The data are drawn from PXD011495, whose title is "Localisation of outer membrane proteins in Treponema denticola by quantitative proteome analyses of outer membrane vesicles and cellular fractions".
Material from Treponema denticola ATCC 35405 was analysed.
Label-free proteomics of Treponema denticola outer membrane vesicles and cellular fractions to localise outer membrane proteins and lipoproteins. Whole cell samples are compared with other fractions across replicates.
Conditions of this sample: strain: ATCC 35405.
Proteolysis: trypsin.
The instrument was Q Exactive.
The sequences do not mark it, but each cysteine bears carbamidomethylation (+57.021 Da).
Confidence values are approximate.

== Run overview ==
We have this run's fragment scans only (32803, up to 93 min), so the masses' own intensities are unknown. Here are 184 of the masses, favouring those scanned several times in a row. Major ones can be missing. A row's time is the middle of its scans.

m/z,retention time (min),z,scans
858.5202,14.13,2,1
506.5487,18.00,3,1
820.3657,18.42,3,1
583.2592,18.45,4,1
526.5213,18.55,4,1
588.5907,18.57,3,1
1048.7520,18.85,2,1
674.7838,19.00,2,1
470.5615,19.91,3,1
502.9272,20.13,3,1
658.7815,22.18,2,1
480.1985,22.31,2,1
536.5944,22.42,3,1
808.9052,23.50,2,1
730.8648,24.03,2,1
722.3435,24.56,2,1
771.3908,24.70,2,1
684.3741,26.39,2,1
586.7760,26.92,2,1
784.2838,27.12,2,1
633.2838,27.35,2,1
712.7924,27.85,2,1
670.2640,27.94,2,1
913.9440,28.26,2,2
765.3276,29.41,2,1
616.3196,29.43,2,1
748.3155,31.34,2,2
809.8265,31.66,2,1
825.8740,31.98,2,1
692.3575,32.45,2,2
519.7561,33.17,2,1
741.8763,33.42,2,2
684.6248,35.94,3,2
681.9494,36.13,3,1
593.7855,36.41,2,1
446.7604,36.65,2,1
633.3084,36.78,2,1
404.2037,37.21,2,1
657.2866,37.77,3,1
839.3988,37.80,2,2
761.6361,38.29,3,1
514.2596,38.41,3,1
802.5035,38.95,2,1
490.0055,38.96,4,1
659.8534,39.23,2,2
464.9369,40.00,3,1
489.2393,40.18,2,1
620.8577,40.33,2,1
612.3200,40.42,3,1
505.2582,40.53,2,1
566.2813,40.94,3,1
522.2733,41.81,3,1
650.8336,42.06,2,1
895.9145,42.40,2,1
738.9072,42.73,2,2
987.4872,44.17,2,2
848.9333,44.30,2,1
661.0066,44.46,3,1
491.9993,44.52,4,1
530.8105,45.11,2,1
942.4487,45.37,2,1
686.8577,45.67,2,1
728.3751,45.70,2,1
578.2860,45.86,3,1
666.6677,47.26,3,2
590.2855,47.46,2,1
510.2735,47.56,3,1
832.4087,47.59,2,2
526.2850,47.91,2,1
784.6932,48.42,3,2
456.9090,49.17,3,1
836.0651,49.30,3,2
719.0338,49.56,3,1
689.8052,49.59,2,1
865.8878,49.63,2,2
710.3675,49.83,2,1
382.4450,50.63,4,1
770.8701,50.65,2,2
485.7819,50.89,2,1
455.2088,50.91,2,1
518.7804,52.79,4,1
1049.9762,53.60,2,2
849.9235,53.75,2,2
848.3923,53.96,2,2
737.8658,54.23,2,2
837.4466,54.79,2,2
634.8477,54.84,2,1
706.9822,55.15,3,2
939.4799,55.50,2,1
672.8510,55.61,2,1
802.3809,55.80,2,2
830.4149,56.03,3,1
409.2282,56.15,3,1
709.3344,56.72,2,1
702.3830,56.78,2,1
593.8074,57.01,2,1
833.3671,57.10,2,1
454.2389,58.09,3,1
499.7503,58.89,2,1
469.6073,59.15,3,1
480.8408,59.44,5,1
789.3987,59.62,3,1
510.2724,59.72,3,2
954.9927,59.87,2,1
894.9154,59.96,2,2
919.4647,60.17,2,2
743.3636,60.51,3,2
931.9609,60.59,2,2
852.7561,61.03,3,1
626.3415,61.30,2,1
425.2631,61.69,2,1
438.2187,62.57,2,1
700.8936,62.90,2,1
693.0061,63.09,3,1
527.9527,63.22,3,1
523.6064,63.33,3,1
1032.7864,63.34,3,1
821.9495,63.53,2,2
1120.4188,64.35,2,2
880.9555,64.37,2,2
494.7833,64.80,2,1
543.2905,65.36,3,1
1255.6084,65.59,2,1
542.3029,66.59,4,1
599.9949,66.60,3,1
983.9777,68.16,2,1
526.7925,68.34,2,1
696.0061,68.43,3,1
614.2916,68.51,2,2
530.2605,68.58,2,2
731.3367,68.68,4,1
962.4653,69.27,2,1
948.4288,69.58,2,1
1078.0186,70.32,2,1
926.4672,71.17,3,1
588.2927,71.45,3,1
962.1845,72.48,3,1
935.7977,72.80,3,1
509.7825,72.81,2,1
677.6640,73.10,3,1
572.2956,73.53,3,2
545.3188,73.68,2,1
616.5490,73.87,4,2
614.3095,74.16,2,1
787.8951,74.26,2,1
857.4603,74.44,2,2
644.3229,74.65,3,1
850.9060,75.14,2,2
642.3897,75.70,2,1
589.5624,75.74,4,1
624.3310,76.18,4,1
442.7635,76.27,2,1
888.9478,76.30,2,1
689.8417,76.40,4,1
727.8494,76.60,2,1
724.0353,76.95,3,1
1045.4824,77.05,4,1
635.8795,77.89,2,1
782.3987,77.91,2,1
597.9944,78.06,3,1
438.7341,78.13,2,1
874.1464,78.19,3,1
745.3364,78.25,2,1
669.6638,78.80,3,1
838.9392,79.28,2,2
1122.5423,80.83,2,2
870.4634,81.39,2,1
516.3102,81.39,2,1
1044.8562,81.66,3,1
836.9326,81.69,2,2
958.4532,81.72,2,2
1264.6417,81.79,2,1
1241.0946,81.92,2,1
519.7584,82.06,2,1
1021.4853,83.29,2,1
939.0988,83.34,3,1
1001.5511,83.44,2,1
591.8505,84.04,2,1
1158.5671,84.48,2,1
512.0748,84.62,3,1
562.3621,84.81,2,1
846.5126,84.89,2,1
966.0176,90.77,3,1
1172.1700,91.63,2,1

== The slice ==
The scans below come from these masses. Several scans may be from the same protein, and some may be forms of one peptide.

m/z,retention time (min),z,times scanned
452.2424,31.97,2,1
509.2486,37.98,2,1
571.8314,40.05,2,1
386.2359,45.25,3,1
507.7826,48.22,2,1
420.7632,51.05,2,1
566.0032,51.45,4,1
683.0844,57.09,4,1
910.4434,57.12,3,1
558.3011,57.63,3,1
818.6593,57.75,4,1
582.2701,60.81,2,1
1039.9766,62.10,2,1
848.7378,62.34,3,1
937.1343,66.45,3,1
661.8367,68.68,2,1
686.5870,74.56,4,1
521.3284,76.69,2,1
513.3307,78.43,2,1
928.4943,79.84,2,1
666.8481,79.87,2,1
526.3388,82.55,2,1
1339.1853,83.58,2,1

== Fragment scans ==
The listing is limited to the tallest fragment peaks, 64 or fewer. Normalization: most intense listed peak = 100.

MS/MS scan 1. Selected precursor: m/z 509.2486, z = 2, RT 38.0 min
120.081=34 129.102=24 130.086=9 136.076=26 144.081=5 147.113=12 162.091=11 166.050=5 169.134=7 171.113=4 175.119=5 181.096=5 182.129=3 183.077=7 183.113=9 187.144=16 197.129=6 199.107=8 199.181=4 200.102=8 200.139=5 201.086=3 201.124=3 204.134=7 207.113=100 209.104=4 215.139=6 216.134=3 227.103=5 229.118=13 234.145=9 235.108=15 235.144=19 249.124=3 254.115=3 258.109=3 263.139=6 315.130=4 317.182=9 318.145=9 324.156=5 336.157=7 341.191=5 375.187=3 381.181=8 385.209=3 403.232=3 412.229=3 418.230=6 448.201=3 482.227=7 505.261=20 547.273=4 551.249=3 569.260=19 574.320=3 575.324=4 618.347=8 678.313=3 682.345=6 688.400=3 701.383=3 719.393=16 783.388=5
Marked peaks: {"147.113": "y1", "234.145": "y2", "381.181": "y3", "482.227": "y4", "569.260": "y5", "682.345": "y6", "783.388": "y7", "235.108": "b2", "336.157": "b3", "129.102": "y1-H2O", "130.086": "y1-NH3", "216.134": "y2-H2O", "317.182": "y3-CH4SO", "418.230": "y4-CH4SO", "505.261": "y5-CH4SO", "551.249": "y5-H2O", "618.347": "y6-CH4SO", "719.393": "y7-CH4SO", "318.145": "b3-H2O", "207.113": "a2", "183.113": "int LS-H2O", "187.144": "int TL-CO", "197.129": "int TL-H2O", "201.124": "int LS", "215.139": "int TL", "249.124": "int FT", "120.081": "imm. F"}
Peptide matches:
1) SFTLSTM(+15.99)SK (confidence 99%)

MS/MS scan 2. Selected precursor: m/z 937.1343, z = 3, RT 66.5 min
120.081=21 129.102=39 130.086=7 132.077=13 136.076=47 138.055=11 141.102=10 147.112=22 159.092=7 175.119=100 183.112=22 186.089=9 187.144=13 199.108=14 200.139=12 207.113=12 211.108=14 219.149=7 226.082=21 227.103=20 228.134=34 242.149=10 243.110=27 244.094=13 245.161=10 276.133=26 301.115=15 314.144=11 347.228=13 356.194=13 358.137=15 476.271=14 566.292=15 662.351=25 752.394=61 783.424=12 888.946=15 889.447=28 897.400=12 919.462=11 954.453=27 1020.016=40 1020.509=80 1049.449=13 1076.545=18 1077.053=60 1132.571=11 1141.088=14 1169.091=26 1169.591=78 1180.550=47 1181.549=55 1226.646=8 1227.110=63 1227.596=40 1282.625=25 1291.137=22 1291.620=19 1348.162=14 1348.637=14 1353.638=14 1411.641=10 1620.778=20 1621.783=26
Marked peaks: {"175.119": "y1", "566.292": "y4", "752.394": "y6", "954.453": "y8", "1180.550": "y10", "1620.778": "y14", "888.946": "y15^2+", "1020.016": "y17^2+", "1076.545": "y18^2+", "1141.088": "y19^2+", "1169.591": "y20^2+", "1227.110": "y21^2+", "1291.137": "y22^2+", "1348.162": "y23^2+", "228.134": "b2", "356.194": "b3", "1132.571": "y19-NH3^2+", "1282.625": "y22-NH3^2+", "211.108": "b2-NH3", "919.462": "b16-NH3^2+", "200.139": "a2", "199.108": "int EP-CO", "227.103": "int EP", "243.110": "int NQ", "244.094": "int QD", "301.115": "int QDG", "358.137": "int NQD", "136.076": "imm. Y", "889.447": "y15^2+ 13C", "1020.509": "y17^2+ 13C", "1077.053": "y18^2+ 13C", "1181.549": "y10 13C", "1621.783": "y14 13C"}
Peptide matches:
1) INQDGQ(+0.98)IYVRPITEPESDSVYLDR isolated at M+1 (confidence 55%)
2) INQDGQIYVRPITEPESDSVYLDR isolated at M+2 (confidence 35%)

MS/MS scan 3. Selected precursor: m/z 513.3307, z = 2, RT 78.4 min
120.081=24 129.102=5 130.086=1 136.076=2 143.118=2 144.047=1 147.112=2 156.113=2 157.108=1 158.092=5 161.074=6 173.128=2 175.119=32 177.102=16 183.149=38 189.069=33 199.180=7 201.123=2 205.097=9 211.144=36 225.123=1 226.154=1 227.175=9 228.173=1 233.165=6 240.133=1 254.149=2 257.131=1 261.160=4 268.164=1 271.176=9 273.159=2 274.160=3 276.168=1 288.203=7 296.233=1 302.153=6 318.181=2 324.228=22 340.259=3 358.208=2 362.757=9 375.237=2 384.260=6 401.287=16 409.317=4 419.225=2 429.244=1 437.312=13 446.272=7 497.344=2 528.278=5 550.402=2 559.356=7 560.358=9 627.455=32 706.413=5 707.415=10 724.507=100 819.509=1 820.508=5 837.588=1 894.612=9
Marked peaks: {"175.119": "y1", "288.203": "y2", "401.287": "y3", "627.455": "y5", "724.507": "y6", "362.757": "y6^2+", "837.588": "y7", "894.612": "y8", "189.069": "b2", "302.153": "b3", "157.108": "y1-H2O", "158.092": "y1-NH3", "271.176": "y2-NH3", "384.260": "y3-NH3", "497.344": "y4-NH3", "161.074": "a2", "274.160": "a3", "183.149": "int IP-CO", "199.180": "int LI-CO", "211.144": "int IP", "227.175": "int LI", "268.164": "int GIP", "324.228": "int IPL", "340.259": "int LIL", "437.312": "int IPLI"}
Peptide matches:
1) MGIPLILIR (confidence 99%)

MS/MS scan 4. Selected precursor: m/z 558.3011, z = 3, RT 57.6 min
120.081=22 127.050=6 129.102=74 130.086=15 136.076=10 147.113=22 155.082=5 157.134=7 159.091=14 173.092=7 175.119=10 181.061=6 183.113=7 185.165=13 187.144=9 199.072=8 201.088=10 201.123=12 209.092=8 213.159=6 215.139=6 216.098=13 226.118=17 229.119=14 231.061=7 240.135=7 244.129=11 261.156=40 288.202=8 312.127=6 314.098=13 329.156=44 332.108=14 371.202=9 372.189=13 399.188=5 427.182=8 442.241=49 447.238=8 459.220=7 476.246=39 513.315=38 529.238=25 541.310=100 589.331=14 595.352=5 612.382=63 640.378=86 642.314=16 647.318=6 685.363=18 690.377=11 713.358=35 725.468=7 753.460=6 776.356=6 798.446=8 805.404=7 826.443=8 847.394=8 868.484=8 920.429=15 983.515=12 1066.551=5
Marked peaks: {"147.113": "y1", "261.156": "y2", "476.246": "y4", "589.331": "y5", "690.377": "y6", "805.404": "y7", "920.429": "y8", "329.156": "b3", "442.241": "b4", "541.310": "b5", "640.378": "b6", "753.460": "b7", "868.484": "b8", "983.515": "b9", "129.102": "y1-H2O", "130.086": "y1-NH3", "244.129": "y2-NH3", "371.202": "y3-H2O", "372.189": "y3-NH3", "459.220": "y4-NH3", "312.127": "b3-NH3", "1066.551": "b10-H2O", "513.315": "a5", "612.382": "a6", "725.468": "a7", "183.113": "int LS-H2O", "185.165": "int LV-CO", "187.144": "int TL-CO", "201.123": "int LS", "213.159": "int LV", "215.139": "int TL", "216.098": "int SQ", "229.119": "int DL", "231.061": "int DD", "314.098": "int DDT-H2O", "332.108": "int DDT"}
Peptide matches:
1) RGDLVVIDDTLSQNK (confidence 99%)

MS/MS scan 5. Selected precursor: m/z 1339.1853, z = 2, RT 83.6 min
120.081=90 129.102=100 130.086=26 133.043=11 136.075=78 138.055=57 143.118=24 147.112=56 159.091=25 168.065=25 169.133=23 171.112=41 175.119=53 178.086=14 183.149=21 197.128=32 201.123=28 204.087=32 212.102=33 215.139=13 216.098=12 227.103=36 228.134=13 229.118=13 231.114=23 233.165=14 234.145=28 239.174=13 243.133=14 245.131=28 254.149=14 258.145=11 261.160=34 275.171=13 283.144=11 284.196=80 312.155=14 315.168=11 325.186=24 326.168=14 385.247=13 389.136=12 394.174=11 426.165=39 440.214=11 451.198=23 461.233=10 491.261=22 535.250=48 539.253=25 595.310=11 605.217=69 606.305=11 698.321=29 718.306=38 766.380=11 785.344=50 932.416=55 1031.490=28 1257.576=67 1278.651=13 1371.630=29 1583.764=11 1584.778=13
Marked peaks: {"147.112": "y1", "535.250": "y4", "698.321": "y5", "785.344": "y6", "932.416": "y7", "1031.490": "y8", "1257.576": "y10", "1371.630": "y11", "1583.764": "y13", "171.112": "b2", "284.196": "b3", "129.102": "y1-H2O", "130.086": "y1-NH3", "143.118": "a2", "326.168": "int PEV", "426.165": "int FYD", "440.214": "int VNPE", "120.081": "imm. F", "133.043": "imm. C(cam)", "136.075": "imm. Y", "1584.778": "y13 13C"}
Peptide matches:
1) GILFYDITGILVNPEVFSYCLDK isolated at M+1 (confidence 99%)

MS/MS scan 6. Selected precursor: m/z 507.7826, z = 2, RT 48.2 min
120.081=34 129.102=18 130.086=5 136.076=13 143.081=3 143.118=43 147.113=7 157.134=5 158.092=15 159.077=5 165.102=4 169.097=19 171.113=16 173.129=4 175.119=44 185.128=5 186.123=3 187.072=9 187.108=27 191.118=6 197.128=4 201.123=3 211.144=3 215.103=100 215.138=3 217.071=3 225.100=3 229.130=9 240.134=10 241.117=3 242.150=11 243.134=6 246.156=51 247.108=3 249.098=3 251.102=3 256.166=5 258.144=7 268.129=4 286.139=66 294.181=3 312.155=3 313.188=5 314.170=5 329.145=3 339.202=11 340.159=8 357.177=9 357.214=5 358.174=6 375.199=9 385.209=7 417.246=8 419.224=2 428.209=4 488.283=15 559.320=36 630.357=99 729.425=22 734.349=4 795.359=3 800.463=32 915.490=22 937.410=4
Marked peaks: {"175.119": "y1", "246.156": "y2", "375.199": "y3", "488.283": "y4", "559.320": "y5", "630.357": "y6", "729.425": "y7", "800.463": "y8", "915.490": "y9", "215.103": "b2", "286.139": "b3", "385.209": "b4", "158.092": "y1-NH3", "229.130": "y2-NH3", "358.174": "y3-NH3", "268.129": "b3-H2O", "187.108": "a2", "258.144": "a3", "357.214": "a4", "143.081": "int AA", "143.118": "int AV-CO", "157.134": "int AI-CO", "159.077": "int DA-CO", "171.113": "int AV", "185.128": "int AI", "187.072": "int DA", "215.138": "int IE-CO", "242.150": "int AVA", "243.134": "int IE", "256.166": "int AAI", "313.188": "int AVAA", "314.170": "int AIE", "357.177": "int DAVA"}
Peptide matches:
1) VDAVAAIEAR (confidence 99%)

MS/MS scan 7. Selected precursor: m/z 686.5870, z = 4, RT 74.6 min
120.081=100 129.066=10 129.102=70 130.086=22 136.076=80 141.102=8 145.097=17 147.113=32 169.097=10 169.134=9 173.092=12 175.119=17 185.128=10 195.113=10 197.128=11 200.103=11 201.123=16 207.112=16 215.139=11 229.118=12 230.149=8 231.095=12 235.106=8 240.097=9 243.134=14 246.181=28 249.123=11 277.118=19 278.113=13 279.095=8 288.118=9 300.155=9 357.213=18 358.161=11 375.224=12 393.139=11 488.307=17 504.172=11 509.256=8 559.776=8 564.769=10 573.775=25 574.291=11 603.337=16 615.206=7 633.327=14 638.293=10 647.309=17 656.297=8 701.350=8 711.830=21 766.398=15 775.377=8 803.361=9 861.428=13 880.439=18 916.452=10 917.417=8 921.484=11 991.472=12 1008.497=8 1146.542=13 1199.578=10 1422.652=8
Marked peaks: {"147.113": "y1", "246.181": "y2", "375.224": "y3", "488.307": "y4", "603.337": "y5", "766.398": "y6", "880.439": "y7", "1008.497": "y8", "1199.578": "y20^2+", "230.149": "b2", "173.092": "b3^2+", "656.297": "b6", "803.361": "b7", "916.452": "b8", "509.256": "b9^2+", "1146.542": "b10", "573.775": "b10^2+", "647.309": "b11^2+", "1422.652": "b12", "711.830": "b12^2+", "129.102": "y1-H2O", "130.086": "y1-NH3", "357.213": "y3-H2O", "991.472": "y8-NH3", "559.776": "y9-H2O^2+", "638.293": "b6-H2O", "564.769": "b10-H2O^2+", "775.377": "a7", "185.128": "int LA", "197.128": "int LT-H2O", "200.103": "int AQ", "201.123": "int DI-CO", "215.139": "int LT", "229.118": "int DI", "243.134": "int EL", "249.123": "int EF-CO", "277.118": "int EF", "278.113": "int NY", "279.095": "int YD", "358.161": "int DIE", "393.139": "int NYD", "120.081": "imm. F", "136.076": "imm. Y"}
Peptide matches:
1) TKDSSHFLTEFELAQQNYDIEVK isolated at M+1 (confidence 99%)

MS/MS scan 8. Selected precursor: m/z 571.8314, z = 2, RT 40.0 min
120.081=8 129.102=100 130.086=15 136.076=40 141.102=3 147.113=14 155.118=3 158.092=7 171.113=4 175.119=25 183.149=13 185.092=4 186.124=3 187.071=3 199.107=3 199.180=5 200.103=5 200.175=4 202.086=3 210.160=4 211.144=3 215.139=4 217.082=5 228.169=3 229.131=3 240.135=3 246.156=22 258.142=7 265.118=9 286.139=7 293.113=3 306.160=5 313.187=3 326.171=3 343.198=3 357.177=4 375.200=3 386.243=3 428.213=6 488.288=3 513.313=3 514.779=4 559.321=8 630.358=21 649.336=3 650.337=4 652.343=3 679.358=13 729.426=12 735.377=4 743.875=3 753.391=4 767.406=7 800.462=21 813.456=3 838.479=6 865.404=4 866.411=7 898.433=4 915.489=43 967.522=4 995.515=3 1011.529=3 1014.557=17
Against scan 6, the neutral mass is about 128.10 Da heavier. Shared peaks include scan 6's y2, y3, y4, y5, y6, y7, y8 and y9. Moved by the same mass: that scan's b2 to 343.198 (b3 here).
Marked peaks: {"175.119": "y1", "246.156": "y2", "375.200": "y3", "488.288": "y4", "559.321": "y5", "630.358": "y6", "729.426": "y7", "800.462": "y8", "915.489": "y9", "1014.557": "y10", "228.169": "b2", "343.198": "b3", "158.092": "y1-NH3", "229.131": "y2-NH3", "210.160": "b2-H2O", "211.144": "b2-NH3", "326.171": "b3-NH3", "200.175": "a2", "286.139": "int VDA", "313.187": "int AVAA", "357.177": "int DAVA"}
Peptide matches:
1) KVDAVAAIEAR (confidence 99%)

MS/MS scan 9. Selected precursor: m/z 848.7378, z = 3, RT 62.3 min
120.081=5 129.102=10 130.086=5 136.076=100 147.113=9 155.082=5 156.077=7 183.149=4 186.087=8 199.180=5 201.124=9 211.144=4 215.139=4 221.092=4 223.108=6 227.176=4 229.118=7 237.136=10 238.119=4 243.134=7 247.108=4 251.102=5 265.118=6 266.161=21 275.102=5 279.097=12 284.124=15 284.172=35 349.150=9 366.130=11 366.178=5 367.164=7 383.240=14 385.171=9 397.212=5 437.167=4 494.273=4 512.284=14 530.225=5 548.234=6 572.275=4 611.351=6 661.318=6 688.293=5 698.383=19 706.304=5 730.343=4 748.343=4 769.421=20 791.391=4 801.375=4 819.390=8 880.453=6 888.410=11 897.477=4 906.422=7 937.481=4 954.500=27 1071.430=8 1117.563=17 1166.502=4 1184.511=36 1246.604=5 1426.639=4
Marked peaks: {"147.113": "y1", "284.172": "y2", "383.240": "y3", "512.284": "y4", "611.351": "y5", "698.383": "y6", "769.421": "y7", "897.477": "y8", "954.500": "y9", "1117.563": "y10", "1246.604": "y11", "211.144": "b2", "397.212": "b4", "661.318": "b6", "748.343": "b7", "819.390": "b8", "906.422": "b9", "1184.511": "b11", "1426.639": "b13", "129.102": "y1-H2O", "130.086": "y1-NH3", "266.161": "y2-H2O", "494.273": "y4-H2O", "880.453": "y8-NH3", "937.481": "y9-NH3", "730.343": "b7-H2O", "801.375": "b8-H2O", "888.410": "b9-H2O", "1166.502": "b11-H2O", "183.149": "a2", "791.391": "a8", "155.082": "int PG", "186.087": "int GQ", "201.124": "int DL-CO", "215.139": "int LE-CO", "221.092": "int YG", "223.108": "int YS-CO", "229.118": "int DL", "237.136": "int VH", "243.134": "int LE", "247.108": "int TY-H2O", "251.102": "int YS", "265.118": "int TY", "279.097": "int YD", "284.124": "int PGE", "349.150": "int YGQ", "366.130": "int SYD", "366.178": "int EVH", "385.171": "int PGET", "437.167": "int ASYD", "548.234": "int PGETY", "136.076": "imm. Y"}
Peptide matches:
1) LPGETYSASYDLEYGQASVEVHK isolated at M+1 (confidence 98%)

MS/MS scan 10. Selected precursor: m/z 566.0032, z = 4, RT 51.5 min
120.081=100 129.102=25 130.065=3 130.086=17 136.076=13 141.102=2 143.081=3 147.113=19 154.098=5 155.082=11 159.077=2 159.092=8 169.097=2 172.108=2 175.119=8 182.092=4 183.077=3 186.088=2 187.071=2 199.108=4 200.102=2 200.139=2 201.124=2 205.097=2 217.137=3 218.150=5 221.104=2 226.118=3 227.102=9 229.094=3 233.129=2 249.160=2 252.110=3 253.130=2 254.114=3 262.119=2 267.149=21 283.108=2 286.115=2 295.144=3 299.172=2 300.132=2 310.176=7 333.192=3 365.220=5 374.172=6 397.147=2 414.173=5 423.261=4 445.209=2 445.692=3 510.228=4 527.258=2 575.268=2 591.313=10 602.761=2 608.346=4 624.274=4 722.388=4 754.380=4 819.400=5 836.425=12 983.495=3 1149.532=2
Marked peaks: no ion series assigned
Peptide matches: none found

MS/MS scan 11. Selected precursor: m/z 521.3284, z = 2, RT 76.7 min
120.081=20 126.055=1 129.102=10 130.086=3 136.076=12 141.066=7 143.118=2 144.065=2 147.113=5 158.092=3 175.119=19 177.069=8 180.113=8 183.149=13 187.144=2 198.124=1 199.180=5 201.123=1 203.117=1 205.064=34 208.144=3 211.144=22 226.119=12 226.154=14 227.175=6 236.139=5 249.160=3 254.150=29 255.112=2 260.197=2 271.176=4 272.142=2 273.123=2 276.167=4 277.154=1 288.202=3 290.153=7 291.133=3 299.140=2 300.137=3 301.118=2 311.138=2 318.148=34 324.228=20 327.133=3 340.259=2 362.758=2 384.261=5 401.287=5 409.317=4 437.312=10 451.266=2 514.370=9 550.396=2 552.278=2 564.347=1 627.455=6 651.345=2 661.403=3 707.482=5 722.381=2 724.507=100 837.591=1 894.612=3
Compared with scan 3, the neutral mass is about 16.00 Da heavier. Shared peaks include scan 3's y1, y2, y3, y5, y6, y6^2+, y7 and y8. Moved by the same mass: scan 3's b2 to 205.064, b3 to 318.148.
Marked peaks: {"175.119": "y1", "288.202": "y2", "401.287": "y3", "514.370": "y4", "627.455": "y5", "724.507": "y6", "362.758": "y6^2+", "837.591": "y7", "894.612": "y8", "205.064": "b2", "318.148": "b3", "158.092": "y1-NH3", "271.176": "y2-NH3", "384.261": "y3-NH3", "707.482": "y6-NH3", "141.066": "b2-CH4SO", "254.150": "b3-CH4SO", "300.137": "b3-H2O", "177.069": "a2", "290.153": "a3", "183.149": "int IP-CO", "199.180": "int LI-CO", "211.144": "int IP", "227.175": "int LI", "324.228": "int IPL", "340.259": "int LIL", "437.312": "int IPLI", "550.396": "int PLILI"}
Peptide matches:
1) M(+15.99)GIPLILIR (confidence 99%)

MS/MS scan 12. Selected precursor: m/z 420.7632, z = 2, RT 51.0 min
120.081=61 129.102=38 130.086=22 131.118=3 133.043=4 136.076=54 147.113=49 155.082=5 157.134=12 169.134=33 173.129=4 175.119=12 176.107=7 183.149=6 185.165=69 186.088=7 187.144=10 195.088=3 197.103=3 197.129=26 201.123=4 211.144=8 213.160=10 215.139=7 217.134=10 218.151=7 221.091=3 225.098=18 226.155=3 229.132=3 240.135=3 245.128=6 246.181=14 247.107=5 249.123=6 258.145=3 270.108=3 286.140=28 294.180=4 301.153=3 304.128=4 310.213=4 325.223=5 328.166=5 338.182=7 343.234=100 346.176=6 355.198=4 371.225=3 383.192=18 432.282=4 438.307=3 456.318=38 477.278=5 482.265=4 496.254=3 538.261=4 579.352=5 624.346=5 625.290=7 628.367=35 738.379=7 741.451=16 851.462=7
Marked peaks: {"147.113": "y1", "246.181": "y2", "343.234": "y3", "456.318": "y4", "628.367": "y6", "741.451": "y7", "371.225": "y7^2+", "213.160": "b2", "129.102": "y1-H2O", "130.086": "y1-NH3", "325.223": "y3-H2O", "438.307": "y4-H2O", "185.165": "a2", "169.134": "int PV-CO", "183.149": "int LP-CO", "197.129": "int PV", "211.144": "int LP", "286.140": "int LGD", "310.213": "int LPV", "383.192": "int GDLP"}
Peptide matches:
1) VLGDLPVK (confidence 99%)

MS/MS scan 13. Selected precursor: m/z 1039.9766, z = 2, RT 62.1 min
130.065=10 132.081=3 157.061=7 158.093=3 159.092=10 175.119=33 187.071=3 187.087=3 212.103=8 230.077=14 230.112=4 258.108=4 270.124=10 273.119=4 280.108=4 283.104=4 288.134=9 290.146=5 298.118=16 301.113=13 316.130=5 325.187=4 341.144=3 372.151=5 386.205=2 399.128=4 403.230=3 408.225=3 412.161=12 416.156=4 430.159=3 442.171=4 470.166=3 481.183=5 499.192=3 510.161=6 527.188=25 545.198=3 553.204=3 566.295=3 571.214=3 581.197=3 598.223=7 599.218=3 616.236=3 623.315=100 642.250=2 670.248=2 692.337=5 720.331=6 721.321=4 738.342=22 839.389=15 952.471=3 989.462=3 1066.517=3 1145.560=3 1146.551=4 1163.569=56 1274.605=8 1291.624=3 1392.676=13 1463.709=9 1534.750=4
Marked peaks: no ion series assigned
Peptide matches: none found

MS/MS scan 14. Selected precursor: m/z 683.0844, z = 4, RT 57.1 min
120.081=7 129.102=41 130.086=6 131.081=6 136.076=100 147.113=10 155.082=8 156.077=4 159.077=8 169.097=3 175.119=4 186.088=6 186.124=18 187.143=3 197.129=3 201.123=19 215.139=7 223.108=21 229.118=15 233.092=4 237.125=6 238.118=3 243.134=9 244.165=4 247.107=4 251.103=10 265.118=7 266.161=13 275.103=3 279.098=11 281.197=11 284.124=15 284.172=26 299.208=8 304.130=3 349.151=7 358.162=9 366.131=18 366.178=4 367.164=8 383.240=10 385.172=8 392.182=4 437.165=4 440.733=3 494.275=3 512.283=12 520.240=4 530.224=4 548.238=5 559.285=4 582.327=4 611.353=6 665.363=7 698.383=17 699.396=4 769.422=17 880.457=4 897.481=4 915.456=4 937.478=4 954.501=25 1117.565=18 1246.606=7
Marked peaks: {"147.113": "y1", "284.172": "y2", "383.240": "y3", "512.283": "y4", "611.353": "y5", "698.383": "y6", "769.422": "y7", "897.481": "y8", "954.501": "y9", "1117.565": "y10", "559.285": "y10^2+", "1246.606": "y11", "186.124": "b2", "299.208": "b3", "582.327": "b6", "129.102": "y1-H2O", "130.086": "y1-NH3", "266.161": "y2-H2O", "494.275": "y4-H2O", "880.457": "y8-NH3", "440.733": "y8-NH3^2+", "937.478": "y9-NH3", "169.097": "b2-NH3", "281.197": "b3-H2O", "665.363": "b7-H2O", "915.456": "b9-H2O", "131.081": "int SA-CO", "155.082": "int PG", "159.077": "int SA", "186.088": "int GQ", "201.123": "int DL-CO", "215.139": "int LE-CO", "223.108": "int YS-CO", "229.118": "int DL", "233.092": "int YS-H2O", "237.125": "int TY-CO", "243.134": "int LE", "247.107": "int TY-H2O", "251.103": "int YS", "265.118": "int TY", "279.098": "int YD", "284.124": "int PGE", "349.151": "int YGQ", "358.162": "int DLE", "366.131": "int SYD", "366.178": "int EVH", "385.172": "int PGET", "392.182": "int YDL", "437.165": "int ASYD", "548.238": "int PGETY", "136.076": "imm. Y"}
Peptide matches:
1) GKLPGETYSASYDLEYGQASVEVHK isolated at M+1 (confidence 99%)

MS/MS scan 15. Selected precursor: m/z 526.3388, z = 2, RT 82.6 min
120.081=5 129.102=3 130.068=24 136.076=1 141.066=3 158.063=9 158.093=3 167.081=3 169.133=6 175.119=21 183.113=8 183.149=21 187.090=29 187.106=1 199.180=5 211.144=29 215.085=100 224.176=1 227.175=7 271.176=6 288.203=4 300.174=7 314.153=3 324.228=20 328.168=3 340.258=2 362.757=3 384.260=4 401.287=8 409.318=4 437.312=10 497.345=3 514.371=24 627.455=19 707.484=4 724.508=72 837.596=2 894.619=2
Relative to scan 3, the neutral mass is about 26.02 Da heavier. Shared peaks include scan 3's y1, y2, y3, y5, y6, y6^2+, y7 and y8. Moved by the same mass: scan 3's b2 to 215.085, b3 to 328.168.
Marked peaks: {"175.119": "y1", "288.203": "y2", "401.287": "y3", "514.371": "y4", "627.455": "y5", "724.508": "y6", "362.757": "y6^2+", "837.596": "y7", "894.619": "y8", "158.063": "b1", "215.085": "b2", "328.168": "b3", "158.093": "y1-NH3", "271.176": "y2-NH3", "384.260": "y3-NH3", "497.345": "y4-NH3", "707.484": "y6-NH3", "130.068": "a1", "187.090": "a2", "300.174": "a3", "183.149": "int IP-CO", "199.180": "int LI-CO", "211.144": "int IP", "227.175": "int LI", "324.228": "int IPL", "340.258": "int LIL", "437.312": "int IPLI"}
Peptide matches:
1) (+26.02)-MGIPLILIR (confidence 90%)

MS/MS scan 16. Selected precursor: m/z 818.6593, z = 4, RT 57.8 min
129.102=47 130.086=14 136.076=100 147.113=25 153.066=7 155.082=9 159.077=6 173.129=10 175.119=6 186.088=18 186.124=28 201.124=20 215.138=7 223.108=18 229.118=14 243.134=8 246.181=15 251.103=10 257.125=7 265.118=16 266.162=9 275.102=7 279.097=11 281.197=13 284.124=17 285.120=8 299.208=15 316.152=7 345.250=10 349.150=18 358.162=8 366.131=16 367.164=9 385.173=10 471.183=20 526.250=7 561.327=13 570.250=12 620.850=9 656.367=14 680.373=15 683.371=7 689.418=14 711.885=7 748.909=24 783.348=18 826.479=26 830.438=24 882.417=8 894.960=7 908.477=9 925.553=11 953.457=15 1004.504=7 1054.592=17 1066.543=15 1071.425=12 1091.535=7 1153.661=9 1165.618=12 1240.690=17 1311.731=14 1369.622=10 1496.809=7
Marked peaks: {"147.113": "y1", "246.181": "y2", "345.250": "y3", "173.129": "y3^2+", "561.327": "y5", "689.418": "y6", "826.479": "y7", "925.553": "y8", "1054.592": "y9", "1153.661": "y10", "1240.690": "y11", "620.850": "y11^2+", "1311.731": "y12", "656.367": "y12^2+", "1496.809": "y14", "748.909": "y14^2+", "830.438": "y15^2+", "894.960": "y16^2+", "186.124": "b2", "299.208": "b3", "683.371": "b7", "1004.504": "b10", "1091.535": "b11", "1369.622": "b13", "129.102": "y1-H2O", "130.086": "y1-NH3", "711.885": "y13-NH3^2+", "281.197": "b3-H2O", "155.082": "int PG", "159.077": "int SA", "186.088": "int GQ", "201.124": "int DL-CO", "215.138": "int LE-CO", "223.108": "int YS-CO", "229.118": "int DL", "243.134": "int LE", "251.103": "int YS", "257.125": "int GQA", "265.118": "int TY", "266.162": "int HK", "279.097": "int YD", "284.124": "int PGE", "316.152": "int SVE", "349.150": "int YGQ", "358.162": "int DLE", "366.131": "int SYD", "385.173": "int PGET", "136.076": "imm. Y"}
Peptide matches:
1) GKLPGETYSASYDLEYGQASVEVHKTDVVK isolated at M+1 (confidence 99%)

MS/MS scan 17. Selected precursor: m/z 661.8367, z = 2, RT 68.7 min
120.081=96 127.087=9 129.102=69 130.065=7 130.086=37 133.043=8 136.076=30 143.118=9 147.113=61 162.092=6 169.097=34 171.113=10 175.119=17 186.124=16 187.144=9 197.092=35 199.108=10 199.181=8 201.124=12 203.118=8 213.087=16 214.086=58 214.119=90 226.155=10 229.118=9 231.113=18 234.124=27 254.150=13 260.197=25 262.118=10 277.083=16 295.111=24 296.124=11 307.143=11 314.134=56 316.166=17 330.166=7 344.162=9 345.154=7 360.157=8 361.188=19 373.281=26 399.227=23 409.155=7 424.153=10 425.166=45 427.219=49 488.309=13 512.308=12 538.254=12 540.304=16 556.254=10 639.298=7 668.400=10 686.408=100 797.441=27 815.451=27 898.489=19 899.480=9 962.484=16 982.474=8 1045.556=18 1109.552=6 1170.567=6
Marked peaks: {"147.113": "y1", "260.197": "y2", "373.281": "y3", "488.309": "y4", "686.408": "y6", "815.451": "y7", "962.484": "y8", "1109.552": "y9", "214.119": "b2", "361.188": "b3", "129.102": "y1-H2O", "130.086": "y1-NH3", "668.400": "y6-H2O", "797.441": "y7-H2O", "399.227": "y7-H2O^2+", "898.489": "y8-CH4SO", "1045.556": "y9-CH4SO", "197.092": "b2-NH3", "344.162": "b3-NH3", "186.124": "a2", "171.113": "int PT-CO", "199.108": "int PT", "201.124": "int DL-CO", "229.118": "int DL", "234.124": "int NF-CO", "262.118": "int NF", "277.083": "int M(+15.99)E", "295.111": "int FM(+15.99)", "296.124": "int PTD-H2O", "314.134": "int PTD", "330.166": "int TDL", "409.155": "int NFM(+15.99)", "424.153": "int FM(+15.99)E", "427.219": "int PTDL", "540.304": "int PTDLL", "120.081": "imm. F"}
Peptide matches:
1) VNFM(+15.99)EPTDLLK (confidence 99%)

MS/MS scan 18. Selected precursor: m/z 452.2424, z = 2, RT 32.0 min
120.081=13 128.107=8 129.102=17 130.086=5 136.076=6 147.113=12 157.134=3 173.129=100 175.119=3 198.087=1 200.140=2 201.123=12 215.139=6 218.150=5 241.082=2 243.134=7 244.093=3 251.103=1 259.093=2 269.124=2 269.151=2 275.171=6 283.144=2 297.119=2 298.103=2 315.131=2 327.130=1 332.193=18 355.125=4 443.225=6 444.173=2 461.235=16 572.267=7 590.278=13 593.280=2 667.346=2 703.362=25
Marked peaks: {"147.113": "y1", "218.150": "y2", "275.171": "y3", "332.193": "y4", "461.235": "y5", "590.278": "y6", "703.362": "y7", "201.123": "b2", "129.102": "y1-H2O", "130.086": "y1-NH3", "200.140": "y2-H2O", "443.225": "y5-H2O", "572.267": "y6-H2O", "173.129": "a2", "215.139": "int LE-CO", "241.082": "int EE-H2O", "243.134": "int LE", "244.093": "int EGG", "259.093": "int EE", "315.131": "int EGGA"}
Peptide matches:
1) SILEEGGAK (confidence 99%)

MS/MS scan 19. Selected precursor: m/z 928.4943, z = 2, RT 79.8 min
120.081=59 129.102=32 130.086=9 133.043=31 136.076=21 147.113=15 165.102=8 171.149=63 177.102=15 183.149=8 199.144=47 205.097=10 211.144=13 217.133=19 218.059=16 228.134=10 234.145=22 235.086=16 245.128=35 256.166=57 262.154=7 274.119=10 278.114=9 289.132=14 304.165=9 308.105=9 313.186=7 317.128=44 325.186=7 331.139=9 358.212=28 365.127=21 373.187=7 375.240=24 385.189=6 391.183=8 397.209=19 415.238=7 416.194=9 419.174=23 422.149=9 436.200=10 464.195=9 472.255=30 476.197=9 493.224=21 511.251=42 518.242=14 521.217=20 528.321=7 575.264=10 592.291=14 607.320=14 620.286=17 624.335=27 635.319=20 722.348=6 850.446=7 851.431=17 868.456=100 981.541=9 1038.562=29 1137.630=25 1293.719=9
Marked peaks: {"147.113": "y1", "234.145": "y2", "397.209": "y3", "511.251": "y4", "624.335": "y5", "868.456": "y7", "981.541": "y8", "1038.562": "y9", "1137.630": "y10", "1293.719": "y12", "199.144": "b2", "256.166": "b3", "620.286": "b6", "129.102": "y1-H2O", "130.086": "y1-NH3", "850.446": "y7-H2O", "851.431": "y7-NH3", "171.149": "a2", "592.291": "a6", "177.102": "int GF-CO", "183.149": "int LP-CO", "205.097": "int GF", "211.144": "int LP", "217.133": "int PF-CO", "218.059": "int CG", "228.134": "int LN", "245.128": "int PF", "278.114": "int NY", "304.165": "int VGF", "308.105": "int FC", "313.186": "int GVVG", "317.128": "int CGV", "358.212": "int LPF", "365.127": "int GFC", "416.194": "int CGVV", "422.149": "int GFCG", "464.195": "int VGFC", "472.255": "int PFLN", "635.319": "int PFLNY", "722.348": "int PFLNYS", "120.081": "imm. F", "133.043": "imm. C(cam)", "136.076": "imm. Y"}
Peptide matches:
1) VVGFCGVVGLPFLNYSK (confidence 99%)

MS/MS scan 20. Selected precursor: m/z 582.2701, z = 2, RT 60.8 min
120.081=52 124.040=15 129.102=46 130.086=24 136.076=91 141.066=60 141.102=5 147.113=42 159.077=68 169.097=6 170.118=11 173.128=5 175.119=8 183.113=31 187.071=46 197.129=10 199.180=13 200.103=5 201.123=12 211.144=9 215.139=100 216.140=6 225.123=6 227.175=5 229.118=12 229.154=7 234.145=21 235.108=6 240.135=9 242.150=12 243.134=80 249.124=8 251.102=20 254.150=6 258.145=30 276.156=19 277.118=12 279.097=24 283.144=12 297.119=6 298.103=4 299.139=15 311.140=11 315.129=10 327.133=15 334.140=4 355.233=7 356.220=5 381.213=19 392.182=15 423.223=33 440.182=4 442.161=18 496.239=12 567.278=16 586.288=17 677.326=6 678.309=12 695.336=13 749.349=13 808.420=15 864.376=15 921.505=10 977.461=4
Marked peaks: {"147.113": "y1", "276.156": "y2", "423.223": "y3", "586.288": "y4", "749.349": "y5", "864.376": "y6", "977.461": "y7", "187.071": "b2", "129.102": "y1-H2O", "130.086": "y1-NH3", "258.145": "y2-H2O", "159.077": "a2", "392.182": "int LDY", "440.182": "int YFE", "442.161": "int DYY", "120.081": "imm. F", "136.076": "imm. Y"}
Peptide matches:
1) GELDYYFEK (confidence 90%)

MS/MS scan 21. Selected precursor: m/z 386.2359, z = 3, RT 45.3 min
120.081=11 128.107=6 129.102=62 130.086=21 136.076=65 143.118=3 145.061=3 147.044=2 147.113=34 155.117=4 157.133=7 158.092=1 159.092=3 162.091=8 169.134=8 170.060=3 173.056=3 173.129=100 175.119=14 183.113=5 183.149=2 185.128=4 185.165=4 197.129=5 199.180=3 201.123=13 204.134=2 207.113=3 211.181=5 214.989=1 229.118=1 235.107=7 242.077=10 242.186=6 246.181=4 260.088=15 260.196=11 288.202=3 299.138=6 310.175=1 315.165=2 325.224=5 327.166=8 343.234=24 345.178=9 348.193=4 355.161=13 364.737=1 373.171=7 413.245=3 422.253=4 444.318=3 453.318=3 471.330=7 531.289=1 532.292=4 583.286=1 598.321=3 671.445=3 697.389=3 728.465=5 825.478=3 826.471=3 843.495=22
Marked peaks: {"147.113": "y1", "246.181": "y2", "343.234": "y3", "471.330": "y4", "671.445": "y6", "728.465": "y7", "364.737": "y7^2+", "843.495": "y8", "422.253": "y8^2+", "201.123": "b2", "129.102": "y1-H2O", "130.086": "y1-NH3", "325.224": "y3-H2O", "453.318": "y4-H2O", "825.478": "y8-H2O", "826.471": "y8-NH3", "413.245": "y8-H2O^2+", "183.113": "b2-H2O", "173.129": "a2", "145.061": "int GS", "169.134": "int PV-CO", "173.056": "int DG", "197.129": "int PV", "229.118": "int LD", "242.077": "int DGS-H2O", "242.186": "int IK", "260.088": "int DGS", "373.171": "int SLDG"}
Peptide matches:
1) ISLDGSIKPVK (confidence 99%)

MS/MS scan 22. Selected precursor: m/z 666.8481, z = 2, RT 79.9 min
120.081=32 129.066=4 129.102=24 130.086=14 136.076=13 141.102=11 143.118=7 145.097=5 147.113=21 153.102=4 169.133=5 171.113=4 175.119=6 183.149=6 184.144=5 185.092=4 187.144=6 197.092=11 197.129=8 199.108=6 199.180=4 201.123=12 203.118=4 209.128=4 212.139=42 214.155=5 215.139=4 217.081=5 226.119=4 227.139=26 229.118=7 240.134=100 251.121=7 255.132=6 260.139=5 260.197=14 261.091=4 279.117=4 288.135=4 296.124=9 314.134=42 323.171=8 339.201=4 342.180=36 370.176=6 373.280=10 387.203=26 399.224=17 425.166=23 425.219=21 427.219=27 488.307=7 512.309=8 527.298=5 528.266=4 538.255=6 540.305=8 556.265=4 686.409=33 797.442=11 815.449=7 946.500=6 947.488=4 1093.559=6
Relative to scan 17, the neutral mass is about 10.02 Da heavier. The peaks in common include that scan's y1, y2, y3, y4, y6 and y7.
Marked peaks: {"147.113": "y1", "260.197": "y2", "373.280": "y3", "488.307": "y4", "686.409": "y6", "815.449": "y7", "1093.559": "y9", "240.134": "b2", "387.203": "b3", "129.102": "y1-H2O", "130.086": "y1-NH3", "797.442": "y7-H2O", "399.224": "y7-H2O^2+", "370.176": "b3-NH3", "212.139": "a2", "171.113": "int PT-CO", "199.108": "int PT", "201.123": "int DL-CO", "217.081": "int TD", "229.118": "int DL", "251.121": "int FM-CO", "261.091": "int ME", "279.117": "int FM", "296.124": "int PTD-H2O", "314.134": "int PTD", "427.219": "int PTDL", "540.305": "int PTDLL", "120.081": "imm. F"}
Peptide matches:
1) (+26.02)-VNFMEPTDLLK (confidence 80%)

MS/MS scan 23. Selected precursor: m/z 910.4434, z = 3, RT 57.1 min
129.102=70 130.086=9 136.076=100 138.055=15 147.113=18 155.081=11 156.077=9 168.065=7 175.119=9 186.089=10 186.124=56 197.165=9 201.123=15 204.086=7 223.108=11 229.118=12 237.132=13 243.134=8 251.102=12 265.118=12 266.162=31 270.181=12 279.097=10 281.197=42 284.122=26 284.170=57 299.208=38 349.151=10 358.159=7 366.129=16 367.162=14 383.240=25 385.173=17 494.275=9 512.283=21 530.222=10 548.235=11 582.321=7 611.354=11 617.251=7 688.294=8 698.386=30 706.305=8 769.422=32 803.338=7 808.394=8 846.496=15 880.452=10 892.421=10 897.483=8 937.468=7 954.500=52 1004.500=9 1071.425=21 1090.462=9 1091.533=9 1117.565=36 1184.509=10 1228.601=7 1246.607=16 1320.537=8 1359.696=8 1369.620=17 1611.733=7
Marked peaks: {"147.113": "y1", "284.170": "y2", "383.240": "y3", "512.283": "y4", "611.354": "y5", "698.386": "y6", "769.422": "y7", "897.483": "y8", "954.500": "y9", "1117.565": "y10", "1246.607": "y11", "1359.696": "y12", "186.124": "b2", "299.208": "b3", "582.321": "b6", "1004.500": "b10", "1091.533": "b11", "1369.620": "b13", "1611.733": "b15", "129.102": "y1-H2O", "130.086": "y1-NH3", "266.162": "y2-H2O", "494.275": "y4-H2O", "880.452": "y8-NH3", "937.468": "y9-NH3", "1228.601": "y11-H2O", "281.197": "b3-H2O", "155.081": "int PG", "186.089": "int GQ", "201.123": "int DL-CO", "223.108": "int YS-CO", "229.118": "int DL", "237.132": "int VH", "243.134": "int LE", "251.102": "int YS", "265.118": "int TY", "279.097": "int YD", "284.122": "int PGE", "349.151": "int YGQ", "358.159": "int DLE", "366.129": "int SYD", "385.173": "int PGET", "548.235": "int PGETY", "136.076": "imm. Y"}
Peptide matches:
1) GKLPGETYSASYDLEYGQASVEVHK isolated at M+1 (confidence 99%)

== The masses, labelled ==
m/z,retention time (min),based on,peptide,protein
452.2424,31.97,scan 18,SILEEGGAK,apt
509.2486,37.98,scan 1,SFTLSTM(+15.99)SK,Uncharacterized protein (Q73N29)
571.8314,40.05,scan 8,KVDAVAAIEAR,apt
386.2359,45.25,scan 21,ISLDGSIKPVK,Uncharacterized protein (Q73N29)
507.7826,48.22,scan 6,VDAVAAIEAR,apt
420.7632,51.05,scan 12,VLGDLPVK,apt
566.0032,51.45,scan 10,not assigned,-
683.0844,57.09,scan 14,GKLPGETYSASYDLEYGQASVEVHK isolated at M+1,apt
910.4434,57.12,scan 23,GKLPGETYSASYDLEYGQASVEVHK isolated at M+1,apt
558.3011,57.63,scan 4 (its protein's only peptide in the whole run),RGDLVVIDDTLSQNK,Signal peptidase I (Q73MP3) (rests on one peptide)
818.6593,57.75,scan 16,GKLPGETYSASYDLEYGQASVEVHKTDVVK isolated at M+1,apt
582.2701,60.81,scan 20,GELDYYFEK,Uncharacterized protein (Q73N29)
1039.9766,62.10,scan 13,not assigned,-
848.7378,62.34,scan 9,LPGETYSASYDLEYGQASVEVHK isolated at M+1,apt
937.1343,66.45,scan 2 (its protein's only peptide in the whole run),INQDGQ(+0.98)IYVRPITEPESDSVYLDR isolated at M+1 (uncertain),flgG-1 (rests on one peptide)
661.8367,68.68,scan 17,VNFM(+15.99)EPTDLLK,Uncharacterized protein (Q73N29)
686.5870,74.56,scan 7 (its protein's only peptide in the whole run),TKDSSHFLTEFELAQQNYDIEVK isolated at M+1,Signal peptidase I (Q73MP3) (rests on one peptide)
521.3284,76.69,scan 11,M(+15.99)GIPLILIR,apt
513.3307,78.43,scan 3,MGIPLILIR,apt
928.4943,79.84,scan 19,VVGFCGVVGLPFLNYSK,apt
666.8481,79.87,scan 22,(+26.02)-VNFMEPTDLLK (uncertain),"Uncharacterized protein (Q73N29), if the peptide is right"
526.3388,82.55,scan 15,(+26.02)-MGIPLILIR,apt
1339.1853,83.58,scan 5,GILFYDITGILVNPEVFSYCLDK isolated at M+1,apt

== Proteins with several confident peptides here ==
- Scans 1, 17, 20 and 21: 4 peptides of Uncharacterized protein (TDE_1327, Q73N29). These scans cover residues 258-266 and 287-317 of its 386 residues. Scan 22 may belong here too.
- Scans 3, 5, 6, 8, 9, 11, 12, 14, 15, 16, 18, 19 and 23: 10 peptides of Adenine phosphoribosyltransferase (apt, Q73M27). These scans cover residues 32-54, 63-73, 85-93, 96-125 and 147-180 of its 190 residues.
- Scans 4 and 7: 2 peptides of Signal peptidase I (TDE_1465, Q73MP3). These scans cover residues 75-89 and 143-165 of its 233 residues.